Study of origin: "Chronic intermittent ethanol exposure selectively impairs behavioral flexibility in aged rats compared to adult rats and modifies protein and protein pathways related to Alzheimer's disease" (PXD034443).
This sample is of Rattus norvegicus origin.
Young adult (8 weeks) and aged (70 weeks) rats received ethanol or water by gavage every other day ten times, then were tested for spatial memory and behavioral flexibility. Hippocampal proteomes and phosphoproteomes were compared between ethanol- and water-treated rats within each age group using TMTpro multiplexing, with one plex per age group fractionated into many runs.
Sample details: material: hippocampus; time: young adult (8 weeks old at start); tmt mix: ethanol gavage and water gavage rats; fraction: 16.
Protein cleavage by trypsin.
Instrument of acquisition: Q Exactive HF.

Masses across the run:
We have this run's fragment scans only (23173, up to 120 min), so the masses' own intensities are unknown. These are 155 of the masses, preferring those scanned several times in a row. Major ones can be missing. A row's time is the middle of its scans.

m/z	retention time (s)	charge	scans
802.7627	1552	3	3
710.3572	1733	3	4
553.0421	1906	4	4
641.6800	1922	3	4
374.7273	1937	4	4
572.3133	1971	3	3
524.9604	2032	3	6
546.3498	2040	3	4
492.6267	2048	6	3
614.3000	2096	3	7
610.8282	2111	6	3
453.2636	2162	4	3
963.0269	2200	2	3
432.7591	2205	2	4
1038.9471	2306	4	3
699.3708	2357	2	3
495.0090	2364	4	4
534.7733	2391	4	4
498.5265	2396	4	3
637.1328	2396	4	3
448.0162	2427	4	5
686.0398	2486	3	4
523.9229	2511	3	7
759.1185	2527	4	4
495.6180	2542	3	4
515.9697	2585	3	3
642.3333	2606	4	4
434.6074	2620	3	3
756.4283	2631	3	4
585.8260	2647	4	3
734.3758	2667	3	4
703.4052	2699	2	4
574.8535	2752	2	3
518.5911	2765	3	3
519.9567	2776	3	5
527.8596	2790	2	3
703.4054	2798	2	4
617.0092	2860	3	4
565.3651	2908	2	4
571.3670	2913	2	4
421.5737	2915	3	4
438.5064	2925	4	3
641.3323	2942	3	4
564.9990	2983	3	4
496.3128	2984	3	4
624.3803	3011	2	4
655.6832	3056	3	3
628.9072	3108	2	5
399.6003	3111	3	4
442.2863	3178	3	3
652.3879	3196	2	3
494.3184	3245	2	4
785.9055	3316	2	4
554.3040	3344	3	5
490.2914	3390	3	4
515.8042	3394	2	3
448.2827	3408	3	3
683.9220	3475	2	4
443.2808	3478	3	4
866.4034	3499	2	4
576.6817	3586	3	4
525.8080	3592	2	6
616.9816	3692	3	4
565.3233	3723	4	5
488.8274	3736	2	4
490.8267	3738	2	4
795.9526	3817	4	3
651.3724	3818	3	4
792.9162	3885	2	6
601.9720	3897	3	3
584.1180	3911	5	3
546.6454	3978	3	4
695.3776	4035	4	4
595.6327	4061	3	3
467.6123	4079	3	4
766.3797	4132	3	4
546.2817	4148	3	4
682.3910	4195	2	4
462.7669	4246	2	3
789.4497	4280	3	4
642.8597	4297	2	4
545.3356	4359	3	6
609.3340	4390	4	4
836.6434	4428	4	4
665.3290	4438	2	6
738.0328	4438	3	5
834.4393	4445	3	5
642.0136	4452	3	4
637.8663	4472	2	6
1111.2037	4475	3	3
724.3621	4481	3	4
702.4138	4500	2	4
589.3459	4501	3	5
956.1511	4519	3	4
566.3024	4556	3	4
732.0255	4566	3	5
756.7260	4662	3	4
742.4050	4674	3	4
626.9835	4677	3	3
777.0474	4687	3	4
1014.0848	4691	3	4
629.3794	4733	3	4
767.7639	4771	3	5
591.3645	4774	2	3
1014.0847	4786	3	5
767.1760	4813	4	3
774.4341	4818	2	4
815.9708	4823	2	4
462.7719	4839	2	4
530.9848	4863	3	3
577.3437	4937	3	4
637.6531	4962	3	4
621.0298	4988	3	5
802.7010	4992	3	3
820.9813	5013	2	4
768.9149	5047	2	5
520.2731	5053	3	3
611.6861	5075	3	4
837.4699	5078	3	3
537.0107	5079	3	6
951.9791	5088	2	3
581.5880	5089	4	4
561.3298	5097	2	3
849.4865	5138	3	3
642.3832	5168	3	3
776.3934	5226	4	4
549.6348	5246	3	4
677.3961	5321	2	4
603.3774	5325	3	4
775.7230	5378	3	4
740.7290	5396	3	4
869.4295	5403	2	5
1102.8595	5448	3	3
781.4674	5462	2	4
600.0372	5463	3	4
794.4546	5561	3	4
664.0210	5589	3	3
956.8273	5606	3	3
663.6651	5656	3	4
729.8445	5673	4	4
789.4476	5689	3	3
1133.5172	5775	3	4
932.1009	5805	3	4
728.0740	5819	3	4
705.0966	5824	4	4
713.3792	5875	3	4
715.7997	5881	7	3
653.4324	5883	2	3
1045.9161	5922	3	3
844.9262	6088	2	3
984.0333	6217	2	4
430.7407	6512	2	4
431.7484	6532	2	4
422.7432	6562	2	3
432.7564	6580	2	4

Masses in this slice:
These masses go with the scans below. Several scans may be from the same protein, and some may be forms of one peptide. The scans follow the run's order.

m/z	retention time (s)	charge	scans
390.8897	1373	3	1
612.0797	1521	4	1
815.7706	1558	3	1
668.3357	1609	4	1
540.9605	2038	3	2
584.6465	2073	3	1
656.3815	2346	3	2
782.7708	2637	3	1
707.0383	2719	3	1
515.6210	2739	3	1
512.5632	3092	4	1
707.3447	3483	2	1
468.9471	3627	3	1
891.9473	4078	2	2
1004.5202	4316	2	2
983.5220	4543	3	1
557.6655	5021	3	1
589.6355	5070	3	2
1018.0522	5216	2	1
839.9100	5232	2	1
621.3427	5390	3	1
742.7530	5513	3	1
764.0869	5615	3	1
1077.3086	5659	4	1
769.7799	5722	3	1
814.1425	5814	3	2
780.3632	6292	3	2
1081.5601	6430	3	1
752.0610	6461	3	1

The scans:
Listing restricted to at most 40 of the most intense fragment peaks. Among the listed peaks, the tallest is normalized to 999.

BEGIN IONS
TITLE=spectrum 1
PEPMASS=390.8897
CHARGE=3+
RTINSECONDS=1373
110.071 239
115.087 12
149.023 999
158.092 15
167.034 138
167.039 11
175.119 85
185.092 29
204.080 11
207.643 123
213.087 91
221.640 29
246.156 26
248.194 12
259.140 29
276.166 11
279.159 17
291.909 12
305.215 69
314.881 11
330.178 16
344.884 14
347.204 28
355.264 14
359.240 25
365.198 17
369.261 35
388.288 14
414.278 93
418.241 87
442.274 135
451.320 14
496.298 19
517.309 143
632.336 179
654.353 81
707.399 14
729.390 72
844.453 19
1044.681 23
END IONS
Annotation: 110.071 = Imm-H, 158.092 = y1-NH3, 175.119 = y1, 185.092 = int(PD-CO), 213.087 = int(PD), 221.640 = b1++, 259.140 = y2-NH3, 276.166 = y2, 305.215 = intact tag, 330.178 = y3-NH3, 347.204 = y3, 365.198 = y7++, 414.278 = a1, 418.241 = y4, 442.274 = b1, 517.309 = y5, 632.336 = y6, 654.353 = b3, 729.390 = y7
Possible sequences: {"(tmtpro)-HPDVAATR": 0.99}

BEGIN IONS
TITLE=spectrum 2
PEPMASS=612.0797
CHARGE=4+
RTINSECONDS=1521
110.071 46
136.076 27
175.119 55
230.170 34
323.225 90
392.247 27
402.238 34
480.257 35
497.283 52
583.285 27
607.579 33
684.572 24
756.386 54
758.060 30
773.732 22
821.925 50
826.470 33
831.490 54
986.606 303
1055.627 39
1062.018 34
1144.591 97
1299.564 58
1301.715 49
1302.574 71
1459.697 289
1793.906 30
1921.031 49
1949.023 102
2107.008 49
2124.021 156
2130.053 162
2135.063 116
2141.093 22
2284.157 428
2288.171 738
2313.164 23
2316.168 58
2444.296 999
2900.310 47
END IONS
Annotation: 175.119 = y1, 392.247 = b1, 402.238 = b5++, 480.257 = y4-NH3, 497.283 = y4, 607.579 = p-H2O++++, 821.925 = y12++, 986.606 = y6, 1144.591 = b8, 1301.715 = y9, 1459.697 = b11, 1921.031 = a13, 1949.023 = b13
Possible sequences: {"(tmtpro)-SPGTRPEDEADGK(tmtpro)PPQR": 0.90}

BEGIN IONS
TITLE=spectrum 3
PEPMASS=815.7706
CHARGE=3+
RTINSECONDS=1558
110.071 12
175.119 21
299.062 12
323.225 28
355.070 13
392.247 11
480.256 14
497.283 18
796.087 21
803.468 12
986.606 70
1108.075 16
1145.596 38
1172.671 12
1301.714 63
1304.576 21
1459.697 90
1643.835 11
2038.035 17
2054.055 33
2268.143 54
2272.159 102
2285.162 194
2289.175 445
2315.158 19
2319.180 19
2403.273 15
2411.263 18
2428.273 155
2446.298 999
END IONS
Same neutral mass as scan 2, in a different charge state. Shared peaks include scan 2's b1, b11, y1, y4, y6 and y9.
Annotation: 175.119 = y1, 392.247 = b1, 480.256 = y4-NH3, 497.283 = y4, 803.468 = b5, 986.606 = y6, 1172.671 = y8, 1301.714 = y9, 1459.697 = b11, 2054.055 = y16
Possible sequences: {"(tmtpro)-SPGTRPEDEADGK(tmtpro)PPQR": 0.90}

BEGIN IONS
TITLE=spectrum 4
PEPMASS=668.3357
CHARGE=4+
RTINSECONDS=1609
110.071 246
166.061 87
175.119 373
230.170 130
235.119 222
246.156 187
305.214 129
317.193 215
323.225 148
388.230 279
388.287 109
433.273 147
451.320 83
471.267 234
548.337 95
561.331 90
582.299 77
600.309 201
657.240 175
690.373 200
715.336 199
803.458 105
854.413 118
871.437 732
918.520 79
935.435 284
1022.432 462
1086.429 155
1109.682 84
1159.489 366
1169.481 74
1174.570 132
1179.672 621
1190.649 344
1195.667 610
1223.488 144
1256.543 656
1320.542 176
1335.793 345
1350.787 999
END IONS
Annotation: 110.071 = Imm-H, 175.119 = y1, 246.156 = y2, 305.214 = intact tag, 317.193 = y3, 388.230 = y4, 433.273 = b1, 471.267 = y5-CH4SO, 561.331 = b2, 600.309 = y6-CH4SO, 657.240 = int(PHC(triox)RD), 690.373 = b3, 715.336 = y7-CH4SO, 803.458 = b4, 871.437 = y8-CH4SO, 935.435 = y8, 1022.432 = y9-CH4SO, 1086.429 = y9, 1159.489 = y10-CH4SO, 1223.488 = y10, 1256.543 = y11-CH4SO, 1320.542 = y11, 1350.787 = b6
Possible sequences: {"(tmtpro)-QQELK(tmtpro)DPHC(triox)RDEM(ox)AAAR": 0.85}

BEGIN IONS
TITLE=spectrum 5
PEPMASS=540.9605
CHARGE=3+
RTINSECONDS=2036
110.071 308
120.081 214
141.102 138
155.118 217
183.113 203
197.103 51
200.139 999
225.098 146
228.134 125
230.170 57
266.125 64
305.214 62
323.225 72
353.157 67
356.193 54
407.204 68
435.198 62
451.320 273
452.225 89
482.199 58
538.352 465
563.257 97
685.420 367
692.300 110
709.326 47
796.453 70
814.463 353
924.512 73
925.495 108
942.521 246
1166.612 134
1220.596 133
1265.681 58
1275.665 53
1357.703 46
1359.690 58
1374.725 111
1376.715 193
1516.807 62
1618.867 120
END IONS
Annotation: 110.071 = Imm-H, 120.081 = Imm-F, 197.103 = int(SH-CO), 200.139 = a2, 225.098 = int(SH), 228.134 = b2, 266.125 = int(HQ), 305.214 = intact tag, 353.157 = int(SHQ), 356.193 = b3, 451.320 = y1, 452.225 = int(QVSH), 482.199 = int(SHQE), 538.352 = y2, 685.420 = y3, 796.453 = y4-H2O, 814.463 = y4, 924.512 = y5-H2O, 925.495 = y5-NH3, 942.521 = y5, 1166.612 = y7, 1265.681 = y8, 1376.715 = y9-NH3
Possible sequences: {"NIQVSHQEFSK(tmtpro)": 0.99}

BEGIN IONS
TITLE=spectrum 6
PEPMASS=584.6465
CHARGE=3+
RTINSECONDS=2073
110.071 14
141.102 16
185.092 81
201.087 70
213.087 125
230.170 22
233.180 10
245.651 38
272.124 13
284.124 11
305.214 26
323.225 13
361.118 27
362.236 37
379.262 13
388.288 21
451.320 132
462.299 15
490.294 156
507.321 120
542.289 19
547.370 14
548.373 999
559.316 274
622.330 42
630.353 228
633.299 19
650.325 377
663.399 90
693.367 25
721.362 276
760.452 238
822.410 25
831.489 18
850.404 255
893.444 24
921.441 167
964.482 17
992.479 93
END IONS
Annotation: 185.092 = int(PD-CO), 201.087 = int(AE), 213.087 = int(PD), 272.124 = int(AEA), 284.124 = int(APD), 305.214 = intact tag, 361.118 = int(C(cam)AE), 362.236 = b1, 451.320 = y1, 462.299 = a2, 490.294 = b2, 548.373 = y2, 622.330 = a3, 633.299 = b3-NH3, 650.325 = b3, 663.399 = y3, 693.367 = a4, 721.362 = b4, 760.452 = y4, 822.410 = a5, 831.489 = y5, 850.404 = b5, 893.444 = a6, 921.441 = b6, 964.482 = a7, 992.479 = b7
Possible sequences: {"(tmtpro)-GQC(cam)AEAAPDPK(tmtpro)": 0.99}

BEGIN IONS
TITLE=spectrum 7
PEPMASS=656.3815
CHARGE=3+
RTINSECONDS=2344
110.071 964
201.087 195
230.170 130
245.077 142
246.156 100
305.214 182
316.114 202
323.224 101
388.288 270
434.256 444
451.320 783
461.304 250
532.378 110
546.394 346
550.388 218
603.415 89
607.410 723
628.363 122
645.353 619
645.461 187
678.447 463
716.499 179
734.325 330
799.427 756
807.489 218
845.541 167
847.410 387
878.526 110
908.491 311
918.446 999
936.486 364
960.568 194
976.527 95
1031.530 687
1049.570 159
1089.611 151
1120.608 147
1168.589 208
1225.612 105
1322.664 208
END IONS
Annotation: 305.214 = intact tag, 316.114 = int(AED), 451.320 = y1, 532.378 = y2-H2O, 546.394 = b2, 550.388 = y2, 603.415 = int(K(tmtpro)VA), 607.410 = y3, 645.353 = b9++, 645.461 = b3, 678.447 = y4, 716.499 = b4, 807.489 = y5, 845.541 = b5, 878.526 = y6, 960.568 = b6, 1089.611 = b7, 1322.664 = y10
Possible sequences: {"IK(tmtpro)VAEDEAEAGVK(tmtpro)": 0.99}

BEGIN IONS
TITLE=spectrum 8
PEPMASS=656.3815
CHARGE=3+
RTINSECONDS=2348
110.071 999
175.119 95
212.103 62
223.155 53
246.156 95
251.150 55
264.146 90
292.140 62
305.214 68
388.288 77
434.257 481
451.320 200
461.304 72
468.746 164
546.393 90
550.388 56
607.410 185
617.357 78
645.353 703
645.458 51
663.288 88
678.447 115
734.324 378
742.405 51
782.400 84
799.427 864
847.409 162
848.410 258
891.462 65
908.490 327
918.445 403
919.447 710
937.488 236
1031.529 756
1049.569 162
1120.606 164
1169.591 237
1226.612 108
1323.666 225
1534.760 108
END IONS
The same precursor as scan 7 and at about the same time. Shared peaks include scan 7's b2, b3, b9++, y1, y2, y3 and y4.
Annotation: 305.214 = intact tag, 451.320 = y1, 546.393 = b2, 550.388 = y2, 607.410 = y3, 645.353 = b9++, 645.458 = b3, 678.447 = y4
Possible sequences: {"IK(tmtpro)VAEDEAEAGVK(tmtpro)": 0.99}

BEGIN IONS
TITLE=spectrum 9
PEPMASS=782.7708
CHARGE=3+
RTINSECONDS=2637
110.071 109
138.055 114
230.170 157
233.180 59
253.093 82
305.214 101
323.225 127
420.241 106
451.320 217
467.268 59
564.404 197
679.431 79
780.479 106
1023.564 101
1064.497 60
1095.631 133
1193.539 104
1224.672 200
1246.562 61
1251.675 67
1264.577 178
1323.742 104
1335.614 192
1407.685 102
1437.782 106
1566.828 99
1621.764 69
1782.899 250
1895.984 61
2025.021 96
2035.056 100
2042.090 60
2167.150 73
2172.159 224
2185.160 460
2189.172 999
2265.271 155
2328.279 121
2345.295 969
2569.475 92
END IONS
Annotation: 305.214 = intact tag, 420.241 = b1, 451.320 = y1, 564.404 = y2, 679.431 = y3, 780.479 = y4, 1023.564 = y6, 1095.631 = b4, 1224.672 = b5, 1251.675 = y8, 1323.742 = b6, 1437.782 = b7, 1566.828 = b8, 1782.899 = b10, 1895.984 = b11
Possible sequences: {"(tmtpro)-N(deam)QK(tmtpro)DEVNETDLK(tmtpro)": 0.99}

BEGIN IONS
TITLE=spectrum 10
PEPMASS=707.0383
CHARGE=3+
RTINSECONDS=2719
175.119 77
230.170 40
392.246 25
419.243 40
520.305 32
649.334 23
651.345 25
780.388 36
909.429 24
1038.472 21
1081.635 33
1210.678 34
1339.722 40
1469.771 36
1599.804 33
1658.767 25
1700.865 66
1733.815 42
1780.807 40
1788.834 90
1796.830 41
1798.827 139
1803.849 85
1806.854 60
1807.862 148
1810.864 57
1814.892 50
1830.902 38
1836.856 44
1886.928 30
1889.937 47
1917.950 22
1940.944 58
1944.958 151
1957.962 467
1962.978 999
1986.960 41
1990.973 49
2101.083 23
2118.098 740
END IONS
Annotation: 175.119 = y1, 392.246 = b1, 419.243 = y3, 520.305 = b2, 649.334 = y5, 651.345 = b3, 780.388 = b4, 909.429 = b5, 1038.472 = b6, 1081.635 = y6, 1210.678 = y7, 1339.722 = y8, 1599.804 = y10, 1700.865 = b9, 1814.892 = b10-NH3
Possible sequences: {"(tmtpro)-SQMEEEK(tmtpro)TEMIR": 0.99}

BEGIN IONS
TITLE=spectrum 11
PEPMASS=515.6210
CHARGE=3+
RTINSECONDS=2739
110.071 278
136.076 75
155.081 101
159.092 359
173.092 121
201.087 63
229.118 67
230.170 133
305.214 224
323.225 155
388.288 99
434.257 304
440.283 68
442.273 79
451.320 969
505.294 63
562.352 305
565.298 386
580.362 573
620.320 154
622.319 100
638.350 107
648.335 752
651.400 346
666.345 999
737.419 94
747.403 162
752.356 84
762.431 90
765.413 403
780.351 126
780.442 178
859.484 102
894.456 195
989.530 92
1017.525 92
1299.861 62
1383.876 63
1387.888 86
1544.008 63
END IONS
Annotation: 173.092 = int(EA-CO), 201.087 = int(EA), 229.118 = int(VE), 305.214 = intact tag, 434.257 = b1, 451.320 = y1, 562.352 = y2-H2O, 565.298 = b2, 580.362 = y2, 638.350 = a3, 648.335 = b3-H2O, 651.400 = y3, 666.345 = b3, 737.419 = a4, 747.403 = b4-H2O, 762.431 = y4-H2O, 765.413 = b4, 780.442 = y4, 894.456 = b5
Possible sequences: {"(tmtpro)-EMTVEAEK(tmtpro)": 0.99}

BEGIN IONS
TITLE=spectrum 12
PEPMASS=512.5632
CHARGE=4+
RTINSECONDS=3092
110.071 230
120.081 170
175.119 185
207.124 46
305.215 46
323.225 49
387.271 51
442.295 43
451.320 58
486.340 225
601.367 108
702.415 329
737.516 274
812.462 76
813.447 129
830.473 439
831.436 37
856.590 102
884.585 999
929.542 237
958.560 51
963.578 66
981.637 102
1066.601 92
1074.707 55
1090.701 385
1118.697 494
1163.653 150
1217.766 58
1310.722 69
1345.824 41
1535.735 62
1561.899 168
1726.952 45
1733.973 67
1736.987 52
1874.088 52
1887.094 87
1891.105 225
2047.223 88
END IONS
Annotation: 110.071 = Imm-H, 120.081 = Imm-F, 175.119 = y1, 305.215 = intact tag, 387.271 = y3, 486.340 = y4, 601.367 = y5, 702.415 = y6, 737.516 = b1, 812.462 = y7-H2O, 813.447 = y7-NH3, 830.473 = y7, 856.590 = a2, 884.585 = b2, 929.542 = y8, 981.637 = b3, 1066.601 = y9, 1090.701 = a4, 1118.697 = b4, 1163.653 = y10, 1217.766 = b5, 1310.722 = y11, 1345.824 = b6, 1561.899 = b8, 2047.223 = p
Possible sequences: {"(tmtpro)-K(tmtpro)FPHVQTDVLVR": 0.99}

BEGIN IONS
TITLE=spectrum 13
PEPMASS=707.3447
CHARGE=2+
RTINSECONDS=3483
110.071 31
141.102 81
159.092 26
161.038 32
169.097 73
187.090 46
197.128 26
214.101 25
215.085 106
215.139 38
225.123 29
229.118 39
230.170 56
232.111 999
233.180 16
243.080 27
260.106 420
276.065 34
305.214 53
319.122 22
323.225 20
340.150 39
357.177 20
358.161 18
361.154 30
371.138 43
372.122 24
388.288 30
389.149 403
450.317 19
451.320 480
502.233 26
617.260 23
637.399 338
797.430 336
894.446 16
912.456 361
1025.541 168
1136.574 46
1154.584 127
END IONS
Annotation: 159.092 = Imm-W, 229.118 = int(VE), 232.111 = a2, 260.106 = b2, 276.065 = int(DC(cam)), 305.214 = intact tag, 340.150 = int(ELD-H2O), 358.161 = int(ELD), 361.154 = a3, 371.138 = b3-H2O, 389.149 = b3, 451.320 = y1, 502.233 = b4, 617.260 = b5, 637.399 = y2, 797.430 = y3, 894.446 = y4-H2O, 912.456 = y4, 1025.541 = y5, 1136.574 = y6-H2O, 1154.584 = y6
Possible sequences: {"C(cam)VELDC(cam)WK(tmtpro)": 0.99}

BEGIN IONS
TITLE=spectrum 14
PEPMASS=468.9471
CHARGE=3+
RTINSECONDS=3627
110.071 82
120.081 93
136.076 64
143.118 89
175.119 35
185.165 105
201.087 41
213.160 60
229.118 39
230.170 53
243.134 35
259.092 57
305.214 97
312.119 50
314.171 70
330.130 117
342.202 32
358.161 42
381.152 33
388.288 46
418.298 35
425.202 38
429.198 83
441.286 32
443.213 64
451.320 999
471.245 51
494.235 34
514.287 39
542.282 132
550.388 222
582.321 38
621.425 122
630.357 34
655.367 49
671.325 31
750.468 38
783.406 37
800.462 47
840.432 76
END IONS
Annotation: 185.165 = a2, 201.087 = int(EA), 213.160 = b2, 229.118 = int(VE), 243.134 = int(LE), 259.092 = int(EE), 305.214 = intact tag, 312.119 = int(EEA-H2O), 314.171 = int(EAL), 330.130 = int(EEA), 342.202 = b3, 358.161 = int(VEE), 429.198 = int(VEEA), 443.213 = int(EEAL), 451.320 = y1, 471.245 = b4, 514.287 = a5, 542.282 = b5, 550.388 = y2, 621.425 = y3, 655.367 = b6, 750.468 = y4
Possible sequences: {"IVEEALEAVK(tmtpro)": 0.99}

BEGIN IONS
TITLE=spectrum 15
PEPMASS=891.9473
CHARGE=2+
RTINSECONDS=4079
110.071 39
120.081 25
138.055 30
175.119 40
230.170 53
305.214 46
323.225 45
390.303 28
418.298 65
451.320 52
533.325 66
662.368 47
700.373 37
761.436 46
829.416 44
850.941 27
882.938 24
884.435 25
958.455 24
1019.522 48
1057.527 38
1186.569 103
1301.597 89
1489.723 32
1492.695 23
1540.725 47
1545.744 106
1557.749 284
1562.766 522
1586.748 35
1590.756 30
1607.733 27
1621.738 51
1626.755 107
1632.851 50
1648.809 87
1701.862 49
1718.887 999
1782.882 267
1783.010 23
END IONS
Annotation: 175.119 = y1, 305.214 = intact tag, 390.303 = a1, 418.298 = b1, 533.325 = b2, 662.368 = b3, 700.373 = y6-CH4SO, 761.436 = b4, 829.416 = y7-CH4SO, 882.938 = p-H2O++, 958.455 = y8-CH4SO, 1019.522 = b6, 1057.527 = y9-CH4SO, 1186.569 = y10-CH4SO, 1301.597 = y11-CH4SO, 1590.756 = b11-H2O, 1782.882 = p
Possible sequences: {"(tmtpro)-IDEVEEM(ox)LTNNR": 0.90}

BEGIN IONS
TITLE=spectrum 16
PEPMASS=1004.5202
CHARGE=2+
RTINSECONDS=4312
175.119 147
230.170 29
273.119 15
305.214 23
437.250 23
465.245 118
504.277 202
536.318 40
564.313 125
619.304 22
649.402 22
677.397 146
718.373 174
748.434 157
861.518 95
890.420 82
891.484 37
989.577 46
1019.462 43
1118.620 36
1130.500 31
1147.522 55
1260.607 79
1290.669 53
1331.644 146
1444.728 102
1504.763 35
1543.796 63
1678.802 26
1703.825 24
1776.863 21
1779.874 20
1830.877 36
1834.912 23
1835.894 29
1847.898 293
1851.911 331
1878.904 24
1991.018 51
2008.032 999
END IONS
Annotation: 175.119 = y1, 273.119 = y2-NH3, 305.214 = intact tag, 437.250 = a1, 465.245 = b1, 504.277 = y4, 536.318 = a2, 564.313 = b2, 619.304 = y5, 649.402 = a3, 677.397 = b3, 718.373 = y6, 748.434 = b4, 861.518 = b5, 890.420 = y8, 989.577 = b6, 1019.462 = y9, 1118.620 = b7, 1130.500 = y10-NH3, 1147.522 = y10, 1260.607 = y11, 1290.669 = b9, 1331.644 = y12, 1444.728 = y13, 1504.763 = b11, 1543.796 = y14, 2008.032 = p
Possible sequences: {"(tmtpro)-C(cam)VIALQEGDVDTLDR": 0.99}

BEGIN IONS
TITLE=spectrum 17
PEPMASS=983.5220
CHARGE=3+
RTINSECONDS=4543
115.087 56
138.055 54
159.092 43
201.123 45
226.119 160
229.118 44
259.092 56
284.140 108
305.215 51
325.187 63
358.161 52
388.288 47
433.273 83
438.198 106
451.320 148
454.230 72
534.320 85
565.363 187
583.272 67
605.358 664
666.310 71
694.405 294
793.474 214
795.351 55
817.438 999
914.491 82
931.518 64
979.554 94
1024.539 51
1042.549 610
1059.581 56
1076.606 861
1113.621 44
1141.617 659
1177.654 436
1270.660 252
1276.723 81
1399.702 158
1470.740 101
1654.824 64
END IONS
Annotation: 159.092 = Imm-W, 201.123 = int(TV), 226.119 = int(PQ), 229.118 = int(VE), 259.092 = int(EE), 284.140 = int(PW), 305.215 = intact tag, 325.187 = int(PQV), 358.161 = int(VEE), 433.273 = b1, 438.198 = int(PDPQ), 451.320 = y1, 454.230 = int(PQVE), 534.320 = b2, 565.363 = y2, 583.272 = int(PQVEE), 605.358 = b3, 666.310 = int(PDPQVE), 694.405 = y3, 793.474 = y4, 817.438 = b5, 914.491 = b6, 979.554 = y5, 1024.539 = b7-H2O, 1042.549 = b7, 1059.581 = y6-NH3, 1076.606 = y6, 1113.621 = a8, 1141.617 = b8, 1177.654 = y7, 1270.660 = b9, 1276.723 = y8, 1399.702 = b10, 1470.740 = b11, 1654.824 = b13-H2O
Possible sequences: {"(tmtpro)-QTAPDPQVEEATTVTPWVENK(tmtpro)": 0.99}

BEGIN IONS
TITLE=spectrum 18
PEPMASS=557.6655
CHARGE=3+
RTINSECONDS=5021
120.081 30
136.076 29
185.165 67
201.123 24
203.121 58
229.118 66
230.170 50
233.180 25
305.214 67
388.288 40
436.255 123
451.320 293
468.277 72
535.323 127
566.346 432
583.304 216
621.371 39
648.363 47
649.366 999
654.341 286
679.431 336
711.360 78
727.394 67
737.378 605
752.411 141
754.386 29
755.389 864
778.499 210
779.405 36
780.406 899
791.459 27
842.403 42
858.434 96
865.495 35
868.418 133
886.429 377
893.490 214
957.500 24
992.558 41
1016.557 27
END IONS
Annotation: 201.123 = int(LD-CO), 229.118 = int(LD), 305.214 = intact tag, 436.255 = b1, 451.320 = y1, 535.323 = b2, 566.346 = y2, 621.371 = a3, 649.366 = b3, 679.431 = y3, 752.411 = a4, 778.499 = y4, 780.406 = b4, 865.495 = a5, 893.490 = b5, 992.558 = b6
Possible sequences: {"(tmtpro)-MVNMIVLDK(tmtpro)": 0.99}

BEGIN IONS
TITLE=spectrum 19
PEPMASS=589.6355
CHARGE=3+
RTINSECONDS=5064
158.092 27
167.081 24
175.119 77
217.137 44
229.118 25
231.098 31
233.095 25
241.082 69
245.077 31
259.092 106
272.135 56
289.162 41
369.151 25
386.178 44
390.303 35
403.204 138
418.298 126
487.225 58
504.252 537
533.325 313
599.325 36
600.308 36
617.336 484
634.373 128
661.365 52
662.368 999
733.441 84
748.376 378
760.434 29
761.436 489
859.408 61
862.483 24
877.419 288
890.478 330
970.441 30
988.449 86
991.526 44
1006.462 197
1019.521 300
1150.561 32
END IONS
Compared with scan 15, the neutral mass is about 16.00 Da lighter. Recurring here: scan 15's b1, b2, b3, b4, b6 and y1.
Annotation: 158.092 = y1-NH3, 175.119 = y1, 229.118 = int(EV), 231.098 = int(EE-CO), 241.082 = int(EE-H2O), 245.077 = int(DE), 259.092 = int(EE), 272.135 = y2-NH3, 289.162 = y2, 386.178 = y3-NH3, 390.303 = a1, 403.204 = y3, 418.298 = b1, 487.225 = y4-NH3, 504.252 = y4, 533.325 = b2, 599.325 = y5-H2O, 600.308 = y5-NH3, 617.336 = y5, 634.373 = a3, 662.368 = b3, 733.441 = a4, 748.376 = y6, 761.436 = b4, 859.408 = y7-H2O, 862.483 = a5, 877.419 = y7, 890.478 = b5, 988.449 = y8-H2O, 991.526 = a6, 1006.462 = y8, 1019.521 = b6, 1150.561 = b7
Possible sequences: {"(tmtpro)-IDEVEEMLTNNR": 0.99}

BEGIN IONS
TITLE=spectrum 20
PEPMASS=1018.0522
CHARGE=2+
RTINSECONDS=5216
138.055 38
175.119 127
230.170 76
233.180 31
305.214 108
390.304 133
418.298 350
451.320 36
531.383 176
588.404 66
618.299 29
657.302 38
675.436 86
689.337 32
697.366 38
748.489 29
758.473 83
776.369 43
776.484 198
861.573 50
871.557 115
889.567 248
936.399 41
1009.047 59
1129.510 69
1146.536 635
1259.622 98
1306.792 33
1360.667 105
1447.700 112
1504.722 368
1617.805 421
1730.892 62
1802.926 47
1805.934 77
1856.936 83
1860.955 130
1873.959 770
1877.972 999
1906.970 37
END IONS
Annotation: 175.119 = y1, 305.214 = intact tag, 390.304 = a1, 418.298 = b1, 531.383 = b2, 588.404 = b3, 618.299 = y4, 657.302 = int(PLC(cam)SAQ), 675.436 = b4, 689.337 = y5, 748.489 = a5, 758.473 = b5-H2O, 776.369 = y6, 776.484 = b5, 861.573 = a6, 871.557 = b6-H2O, 889.567 = b6, 936.399 = y7, 1009.047 = p-H2O++, 1129.510 = y9-NH3, 1146.536 = y9, 1259.622 = y10, 1360.667 = y11, 1447.700 = y12, 1504.722 = y13, 1617.805 = y14
Possible sequences: {"(tmtpro)-LLGSTIPLC(cam)SAQWER": 0.99}

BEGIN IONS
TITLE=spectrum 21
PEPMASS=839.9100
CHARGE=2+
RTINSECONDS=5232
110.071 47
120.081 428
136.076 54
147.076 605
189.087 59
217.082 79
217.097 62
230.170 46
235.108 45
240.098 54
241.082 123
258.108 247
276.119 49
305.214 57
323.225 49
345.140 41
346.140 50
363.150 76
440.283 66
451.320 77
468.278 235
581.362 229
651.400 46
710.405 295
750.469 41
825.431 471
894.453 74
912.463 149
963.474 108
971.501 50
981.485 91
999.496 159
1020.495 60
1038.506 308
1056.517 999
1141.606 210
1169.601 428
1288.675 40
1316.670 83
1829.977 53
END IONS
Annotation: 120.081 = Imm-F, 136.076 = Imm-Y, 147.076 = y1, 189.087 = int(SE-CO), 217.082 = int(SE), 217.097 = int(FS-H2O), 235.108 = int(FS), 258.108 = y2-H2O, 276.119 = y2, 305.214 = intact tag, 345.140 = y3-H2O, 363.150 = y3, 440.283 = a1, 468.278 = b1, 581.362 = b2, 710.405 = b3, 825.431 = b4, 894.453 = b5-H2O, 912.463 = b5, 971.501 = a6, 981.485 = b6-H2O, 999.496 = b6, 1038.506 = b7-H2O, 1056.517 = b7, 1141.606 = a8, 1169.601 = b8, 1288.675 = a9, 1316.670 = b9
Possible sequences: {"(tmtpro)-YLEDSSGLFSEQ": 0.99}

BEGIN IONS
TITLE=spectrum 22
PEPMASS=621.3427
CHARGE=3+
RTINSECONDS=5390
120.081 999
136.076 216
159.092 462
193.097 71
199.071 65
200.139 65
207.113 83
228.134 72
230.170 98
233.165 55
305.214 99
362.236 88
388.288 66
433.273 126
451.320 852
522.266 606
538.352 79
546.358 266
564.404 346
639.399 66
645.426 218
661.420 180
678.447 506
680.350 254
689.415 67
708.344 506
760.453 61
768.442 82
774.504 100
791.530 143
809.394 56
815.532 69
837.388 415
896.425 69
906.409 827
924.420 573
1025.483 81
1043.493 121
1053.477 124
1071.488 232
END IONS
Annotation: 120.081 = Imm-F, 159.092 = Imm-W, 200.139 = int(LN-CO), 228.134 = int(LN), 305.214 = intact tag, 362.236 = b1, 451.320 = y1, 522.266 = b2, 564.404 = y2, 661.420 = y3-NH3, 678.447 = y3, 680.350 = a3, 708.344 = b3, 774.504 = y4-NH3, 791.530 = y4, 809.394 = a4, 837.388 = b4, 896.425 = a5, 906.409 = b5-H2O, 924.420 = b5, 1043.493 = a6, 1053.477 = b6-H2O, 1071.488 = b6
Possible sequences: {"(tmtpro)-GC(cam)WESFLNLK(tmtpro)": 0.99}

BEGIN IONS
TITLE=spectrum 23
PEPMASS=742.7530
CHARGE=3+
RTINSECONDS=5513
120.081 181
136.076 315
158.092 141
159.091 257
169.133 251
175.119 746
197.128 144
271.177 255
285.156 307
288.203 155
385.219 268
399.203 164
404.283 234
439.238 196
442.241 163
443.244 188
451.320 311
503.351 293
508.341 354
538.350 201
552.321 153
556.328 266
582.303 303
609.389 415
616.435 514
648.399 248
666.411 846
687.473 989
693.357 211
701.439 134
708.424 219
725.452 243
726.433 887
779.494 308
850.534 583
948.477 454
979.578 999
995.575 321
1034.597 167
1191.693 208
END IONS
Annotation: 120.081 = Imm-F, 451.320 = y1, 538.350 = y2, 609.389 = y3, 666.411 = y10-H2O++, 693.357 = b3, 850.534 = y5, 948.477 = b6
Possible sequences: {"(tmtpro)-LC(cam)DPSAPLAFLQASK(tmtpro)": 0.90}

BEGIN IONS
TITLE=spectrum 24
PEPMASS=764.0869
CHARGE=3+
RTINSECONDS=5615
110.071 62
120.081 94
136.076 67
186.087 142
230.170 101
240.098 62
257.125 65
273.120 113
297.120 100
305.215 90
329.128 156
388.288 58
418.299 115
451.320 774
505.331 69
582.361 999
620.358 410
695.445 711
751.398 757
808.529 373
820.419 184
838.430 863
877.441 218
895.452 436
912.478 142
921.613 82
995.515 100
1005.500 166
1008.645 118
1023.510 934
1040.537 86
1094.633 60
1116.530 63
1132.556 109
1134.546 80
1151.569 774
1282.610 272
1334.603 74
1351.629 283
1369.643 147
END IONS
Annotation: 186.087 = int(GQ), 257.125 = int(QQ), 273.120 = int(SGQ), 305.215 = intact tag, 418.299 = b1, 451.320 = y1, 505.331 = b2, 582.361 = y2, 620.358 = b3, 695.445 = y3, 751.398 = b4, 808.529 = y4, 820.419 = b5-H2O, 838.430 = b5, 877.441 = b6-H2O, 895.452 = b6, 921.613 = y5, 995.515 = a7, 1005.500 = b7-H2O, 1008.645 = y6, 1023.510 = b7, 1134.546 = b8-NH3, 1151.569 = b8, 1282.610 = b9, 1351.629 = b10-H2O, 1369.643 = b10
Possible sequences: {"(tmtpro)-LSDMSGQQMSLLLMK(tmtpro)": 0.99}

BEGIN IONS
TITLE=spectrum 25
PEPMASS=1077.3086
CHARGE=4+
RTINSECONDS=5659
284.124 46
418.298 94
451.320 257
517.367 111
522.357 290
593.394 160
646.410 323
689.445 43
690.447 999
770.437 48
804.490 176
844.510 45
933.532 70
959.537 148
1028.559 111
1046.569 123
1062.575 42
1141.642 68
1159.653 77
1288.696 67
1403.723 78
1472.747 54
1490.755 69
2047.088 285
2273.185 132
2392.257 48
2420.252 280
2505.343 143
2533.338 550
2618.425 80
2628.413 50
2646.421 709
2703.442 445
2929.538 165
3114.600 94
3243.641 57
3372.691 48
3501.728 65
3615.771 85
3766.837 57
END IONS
Annotation: 284.124 = int(GPE), 418.298 = b1, 451.320 = y1, 517.367 = b2, 522.357 = y2, 593.394 = y3, 646.410 = b3, 690.447 = y4, 804.490 = y5, 844.510 = b5, 933.532 = y6, 959.537 = b6, 1028.559 = b7-H2O, 1046.569 = b7, 1062.575 = y7, 1141.642 = b8-H2O, 1159.653 = b8, 1288.696 = b9, 1403.723 = b10, 1472.747 = b11-H2O, 1490.755 = b11, 2047.088 = b16, 2273.185 = b18, 2392.257 = a19, 2420.252 = b19, 2505.343 = a20, 2533.338 = b20, 2618.425 = a21, 2628.413 = b21-H2O, 2646.421 = b21, 2703.442 = b22, 2929.538 = b24, 3243.641 = y27-NH3, 3766.837 = b32-H2O
Possible sequences: {"(tmtpro)-LVEPTDSLEDSLLSSRPEFILGPEGEEEENPAAK(tmtpro)": 0.99}

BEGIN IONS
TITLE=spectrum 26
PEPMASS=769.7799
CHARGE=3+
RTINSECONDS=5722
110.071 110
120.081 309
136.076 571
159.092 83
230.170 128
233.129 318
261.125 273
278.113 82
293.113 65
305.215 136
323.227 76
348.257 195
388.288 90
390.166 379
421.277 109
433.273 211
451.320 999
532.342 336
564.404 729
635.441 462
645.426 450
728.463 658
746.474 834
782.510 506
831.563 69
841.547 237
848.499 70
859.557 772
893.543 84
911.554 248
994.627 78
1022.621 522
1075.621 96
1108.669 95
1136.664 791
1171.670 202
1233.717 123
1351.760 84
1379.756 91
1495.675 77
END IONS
Annotation: 120.081 = Imm-F, 136.076 = Imm-Y, 233.129 = int(PY-CO), 261.125 = int(PY), 278.113 = int(YN), 293.113 = int(YE), 305.215 = intact tag, 390.166 = int(PYE), 433.273 = b1, 451.320 = y1, 532.342 = b2, 564.404 = y2, 635.441 = y3, 645.426 = b3, 728.463 = b4-H2O, 746.474 = b4, 782.510 = y4, 831.563 = a5, 841.547 = b5-H2O, 859.557 = b5, 893.543 = y5-H2O, 911.554 = y5, 994.627 = a6, 1022.621 = b6, 1108.669 = a7, 1136.664 = b7, 1171.670 = y7, 1233.717 = b8, 1379.756 = b9-NH3
Possible sequences: {"(tmtpro)-QVLTLYNPYEFALK(tmtpro)": 0.99}

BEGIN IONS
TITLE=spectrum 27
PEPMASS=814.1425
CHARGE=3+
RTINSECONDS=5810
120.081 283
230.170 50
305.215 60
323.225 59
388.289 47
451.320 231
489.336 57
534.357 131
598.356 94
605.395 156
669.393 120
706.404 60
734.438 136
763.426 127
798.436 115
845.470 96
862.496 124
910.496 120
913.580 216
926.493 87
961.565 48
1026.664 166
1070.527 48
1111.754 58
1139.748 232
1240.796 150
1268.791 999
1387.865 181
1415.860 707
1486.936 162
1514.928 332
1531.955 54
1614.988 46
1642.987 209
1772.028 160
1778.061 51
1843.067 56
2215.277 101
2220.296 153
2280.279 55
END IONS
Annotation: 120.081 = Imm-F, 305.215 = intact tag, 451.320 = y1, 534.357 = y2-CH4SO, 598.356 = y2, 605.395 = y3-CH4SO, 669.393 = y3, 734.438 = y4-CH4SO, 798.436 = y4, 862.496 = y5-CH4SO, 913.580 = b5, 926.493 = y5, 961.565 = y6-CH4SO, 1026.664 = b6, 1111.754 = a7, 1139.748 = b7, 1240.796 = a8, 1268.791 = b8, 1387.865 = a9, 1415.860 = b9, 1486.936 = a10, 1514.928 = b10, 1614.988 = a11, 1642.987 = b11, 1772.028 = b12, 1843.067 = b13
Possible sequences: {"(tmtpro)-RLPLEILEFVQEAM(ox)K(tmtpro)": 0.99}

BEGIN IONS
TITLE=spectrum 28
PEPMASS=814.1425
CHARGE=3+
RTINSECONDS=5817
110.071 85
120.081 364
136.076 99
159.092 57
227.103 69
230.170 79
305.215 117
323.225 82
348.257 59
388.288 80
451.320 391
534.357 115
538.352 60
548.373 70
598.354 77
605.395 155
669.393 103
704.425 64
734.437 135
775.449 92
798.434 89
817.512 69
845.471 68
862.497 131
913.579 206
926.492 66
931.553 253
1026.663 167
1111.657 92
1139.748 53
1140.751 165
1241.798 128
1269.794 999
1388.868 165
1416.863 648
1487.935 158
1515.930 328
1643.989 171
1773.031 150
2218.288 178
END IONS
The same precursor as scan 27 and at about the same time. Recurring here: that scan's b5, b6, b7, y1, y2, y3, y4 and y5.
Annotation: 120.081 = Imm-F, 305.215 = intact tag, 451.320 = y1, 534.357 = y2-CH4SO, 598.354 = y2, 605.395 = y3-CH4SO, 669.393 = y3, 734.437 = y4-CH4SO, 798.434 = y4, 862.497 = y5-CH4SO, 913.579 = b5, 926.492 = y5, 1026.663 = b6, 1139.748 = b7
Possible sequences: {"(tmtpro)-RLPLEILEFVQEAM(ox)K(tmtpro)": 0.99}

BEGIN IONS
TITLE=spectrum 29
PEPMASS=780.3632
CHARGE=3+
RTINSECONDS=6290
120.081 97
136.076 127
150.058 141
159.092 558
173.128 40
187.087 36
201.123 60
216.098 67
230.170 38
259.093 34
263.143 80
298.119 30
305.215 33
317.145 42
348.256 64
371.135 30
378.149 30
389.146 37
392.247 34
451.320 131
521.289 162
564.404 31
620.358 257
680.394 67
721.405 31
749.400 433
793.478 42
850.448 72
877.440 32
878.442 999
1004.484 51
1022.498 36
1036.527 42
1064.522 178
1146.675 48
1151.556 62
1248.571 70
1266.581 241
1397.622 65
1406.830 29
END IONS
Annotation: 136.076 = Imm-Y, 150.058 = y1, 159.092 = Imm-W, 173.128 = int(TV-CO), 201.123 = int(TV), 216.098 = int(SQ), 259.093 = int(EE), 263.143 = y2, 305.215 = intact tag, 317.145 = int(TSQ), 371.135 = int(WSD-H2O), 389.146 = int(WSD), 392.247 = b1, 521.289 = b2, 620.358 = b3, 721.405 = a4, 749.400 = b4, 850.448 = a5, 878.442 = b5, 1036.527 = a6, 1064.522 = b6, 1151.556 = b7, 1248.571 = b8-H2O, 1266.581 = b8, 1397.622 = b9
Possible sequences: {"(tmtpro)-SEVEEWSDMYTVTSQLM": 0.99}

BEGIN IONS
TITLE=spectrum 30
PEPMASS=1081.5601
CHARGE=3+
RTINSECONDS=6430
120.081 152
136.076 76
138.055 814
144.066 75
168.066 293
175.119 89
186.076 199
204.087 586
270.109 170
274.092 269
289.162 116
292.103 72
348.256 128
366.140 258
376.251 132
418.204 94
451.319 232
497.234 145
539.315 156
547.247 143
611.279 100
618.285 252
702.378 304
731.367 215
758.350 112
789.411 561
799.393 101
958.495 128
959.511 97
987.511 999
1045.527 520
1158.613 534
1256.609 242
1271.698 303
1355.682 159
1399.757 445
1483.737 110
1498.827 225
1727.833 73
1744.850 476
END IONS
Annotation: 120.081 = Imm-F, 136.076 = Imm-Y, 175.119 = y1, 270.109 = int(PGD), 289.162 = y2, 348.256 = a1, 376.251 = b1, 418.204 = y3, 497.234 = int(PGDVQ), 539.315 = b2, 547.247 = y4, 611.279 = int(PGDVQN), 618.285 = y5, 702.378 = b3, 731.367 = y6, 789.411 = b4, 958.495 = y8, 959.511 = a6, 987.511 = b6, 1045.527 = y9, 1158.613 = y10, 1256.609 = b9, 1271.698 = y11, 1355.682 = b10, 1399.757 = y12, 1483.737 = b11, 1498.827 = y13, 1727.833 = b13-NH3, 1744.850 = b13
Possible sequences: {"(tmtpro)-AYYSPTPGDVQNFVQIISNLLAEENR": 0.99}

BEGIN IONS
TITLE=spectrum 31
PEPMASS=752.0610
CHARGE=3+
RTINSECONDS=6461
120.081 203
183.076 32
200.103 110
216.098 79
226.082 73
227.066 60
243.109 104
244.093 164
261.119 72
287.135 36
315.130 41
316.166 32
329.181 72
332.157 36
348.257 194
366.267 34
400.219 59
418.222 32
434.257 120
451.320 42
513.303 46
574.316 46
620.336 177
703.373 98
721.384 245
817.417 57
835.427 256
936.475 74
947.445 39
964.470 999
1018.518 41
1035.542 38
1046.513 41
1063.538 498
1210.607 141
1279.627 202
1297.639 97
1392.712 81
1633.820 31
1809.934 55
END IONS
Annotation: 120.081 = Imm-F, 200.103 = int(AQ), 216.098 = int(TN), 243.109 = y2-H2O, 244.093 = y2-NH3, 261.119 = y2, 287.135 = int(ATN), 315.130 = y3-NH3, 329.181 = int(TNL), 332.157 = y3, 400.219 = int(LATN), 434.257 = b1, 620.336 = b2, 703.373 = b3-H2O, 721.384 = b3, 817.417 = b4-H2O, 835.427 = b4, 936.475 = a5, 947.445 = b5-NH3, 964.470 = b5, 1035.542 = a6, 1046.513 = b6-NH3, 1063.538 = b6, 1210.607 = b7, 1279.627 = b8-H2O, 1297.639 = b8, 1392.712 = b9-H2O, 1809.934 = b13
Possible sequences: {"(tmtpro)-EWTNEVFSLATNLLAQN": 0.99}

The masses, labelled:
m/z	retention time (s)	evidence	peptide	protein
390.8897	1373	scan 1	(tmtpro)-HPDVAATR	Ctnna2
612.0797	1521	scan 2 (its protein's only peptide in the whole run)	(tmtpro)-SPGTRPEDEADGK(tmtpro)PPQR	Slc6a6 (rests on one peptide)
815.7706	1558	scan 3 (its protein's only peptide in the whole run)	(tmtpro)-SPGTRPEDEADGK(tmtpro)PPQR	Slc6a6 (rests on one peptide)
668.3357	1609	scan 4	(tmtpro)-QQELK(tmtpro)DPHC(triox)RDEM(ox)AAAR	Ctnna2
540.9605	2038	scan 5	NIQVSHQEFSK(tmtpro)	Pdcd6ip
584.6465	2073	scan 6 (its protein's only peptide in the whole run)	(tmtpro)-GQC(cam)AEAAPDPK(tmtpro)	Itgb8 (rests on one peptide)
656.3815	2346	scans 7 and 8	IK(tmtpro)VAEDEAEAGVK(tmtpro)	Slc3a2
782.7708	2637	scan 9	(tmtpro)-N(deam)QK(tmtpro)DEVNETDLK(tmtpro)	Slc3a2
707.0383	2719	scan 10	(tmtpro)-SQMEEEK(tmtpro)TEMIR	Plcb1
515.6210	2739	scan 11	(tmtpro)-EMTVEAEK(tmtpro)	Ankib1
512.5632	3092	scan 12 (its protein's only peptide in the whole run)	(tmtpro)-K(tmtpro)FPHVQTDVLVR	Ap4b1 (rests on one peptide)
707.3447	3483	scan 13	C(cam)VELDC(cam)WK(tmtpro)	Plcb1 (or a close relative)
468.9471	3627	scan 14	IVEEALEAVK(tmtpro)	Ctnna2
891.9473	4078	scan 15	(tmtpro)-IDEVEEM(ox)LTNNR	Ndufs2
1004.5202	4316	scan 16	(tmtpro)-C(cam)VIALQEGDVDTLDR	Ctnna2
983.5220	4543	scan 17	(tmtpro)-QTAPDPQVEEATTVTPWVENK(tmtpro)	Nacad
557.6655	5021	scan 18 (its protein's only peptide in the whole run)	(tmtpro)-MVNMIVLDK(tmtpro)	Padi2 (rests on one peptide)
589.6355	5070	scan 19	(tmtpro)-IDEVEEMLTNNR	Ndufs2
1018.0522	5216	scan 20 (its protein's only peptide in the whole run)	(tmtpro)-LLGSTIPLC(cam)SAQWER	Cpt1a (rests on one peptide)
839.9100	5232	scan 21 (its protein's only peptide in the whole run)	(tmtpro)-YLEDSSGLFSEQ	Mlip (rests on one peptide)
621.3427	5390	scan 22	(tmtpro)-GC(cam)WESFLNLK(tmtpro)	Ankib1
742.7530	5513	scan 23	(tmtpro)-LC(cam)DPSAPLAFLQASK(tmtpro)	Adgrb1
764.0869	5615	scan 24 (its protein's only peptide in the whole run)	(tmtpro)-LSDMSGQQMSLLLMK(tmtpro)	Focad (rests on one peptide)
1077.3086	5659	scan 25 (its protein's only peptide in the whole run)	(tmtpro)-LVEPTDSLEDSLLSSRPEFILGPEGEEEENPAAK(tmtpro)	Unc79 (rests on one peptide)
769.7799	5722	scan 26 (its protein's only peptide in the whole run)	(tmtpro)-QVLTLYNPYEFALK(tmtpro)	Mospd1 (rests on one peptide)
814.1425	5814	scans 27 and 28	(tmtpro)-RLPLEILEFVQEAM(ox)K(tmtpro)	Plcb1
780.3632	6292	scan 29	(tmtpro)-SEVEEWSDMYTVTSQLM	Cadm1
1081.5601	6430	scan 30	(tmtpro)-AYYSPTPGDVQNFVQIISNLLAEENR	Adgrb1
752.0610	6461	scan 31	(tmtpro)-EWTNEVFSLATNLLAQN	Plcb1

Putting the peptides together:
- Scans 1, 4, 14 and 16: 4 peptides of Catenin alpha-2 (Ctnna2, A0ABK0LEF9). These scans cover residues 168-177, 207-223, 243-250 and 537-551 of its 918 residues.
- Scans 7, 8 and 9: 2 peptides of Amino acid transporter heavy chain SLC3A2 (Slc3a2, Q794F9). These scans cover residues 41-53 and 160-171 of its 527 residues.
- Scans 10, 13, 27, 28 and 31: 4 peptides of 1-phosphatidylinositol 4,5-bisphosphate phosphodiesterase beta-1 (Plcb1, P10687). These scans cover residues 129-145, 359-366, 1089-1100 and 1156-1170 of its 1216 residues. 1 of the peptides could also come from a close relative.
- Scans 11 and 22: 2 peptides of Ankyrin repeat and IBR domain-containing protein 1 (Ankib1, D4A731). These scans cover residues 359-368 and 581-588 of its 1091 residues.
- Scans 23 and 30: 2 peptides of Adhesion G protein-coupled receptor B1 (Adgrb1, C0HL12). These scans cover residues 126-140 and 696-721 of its 1577 residues.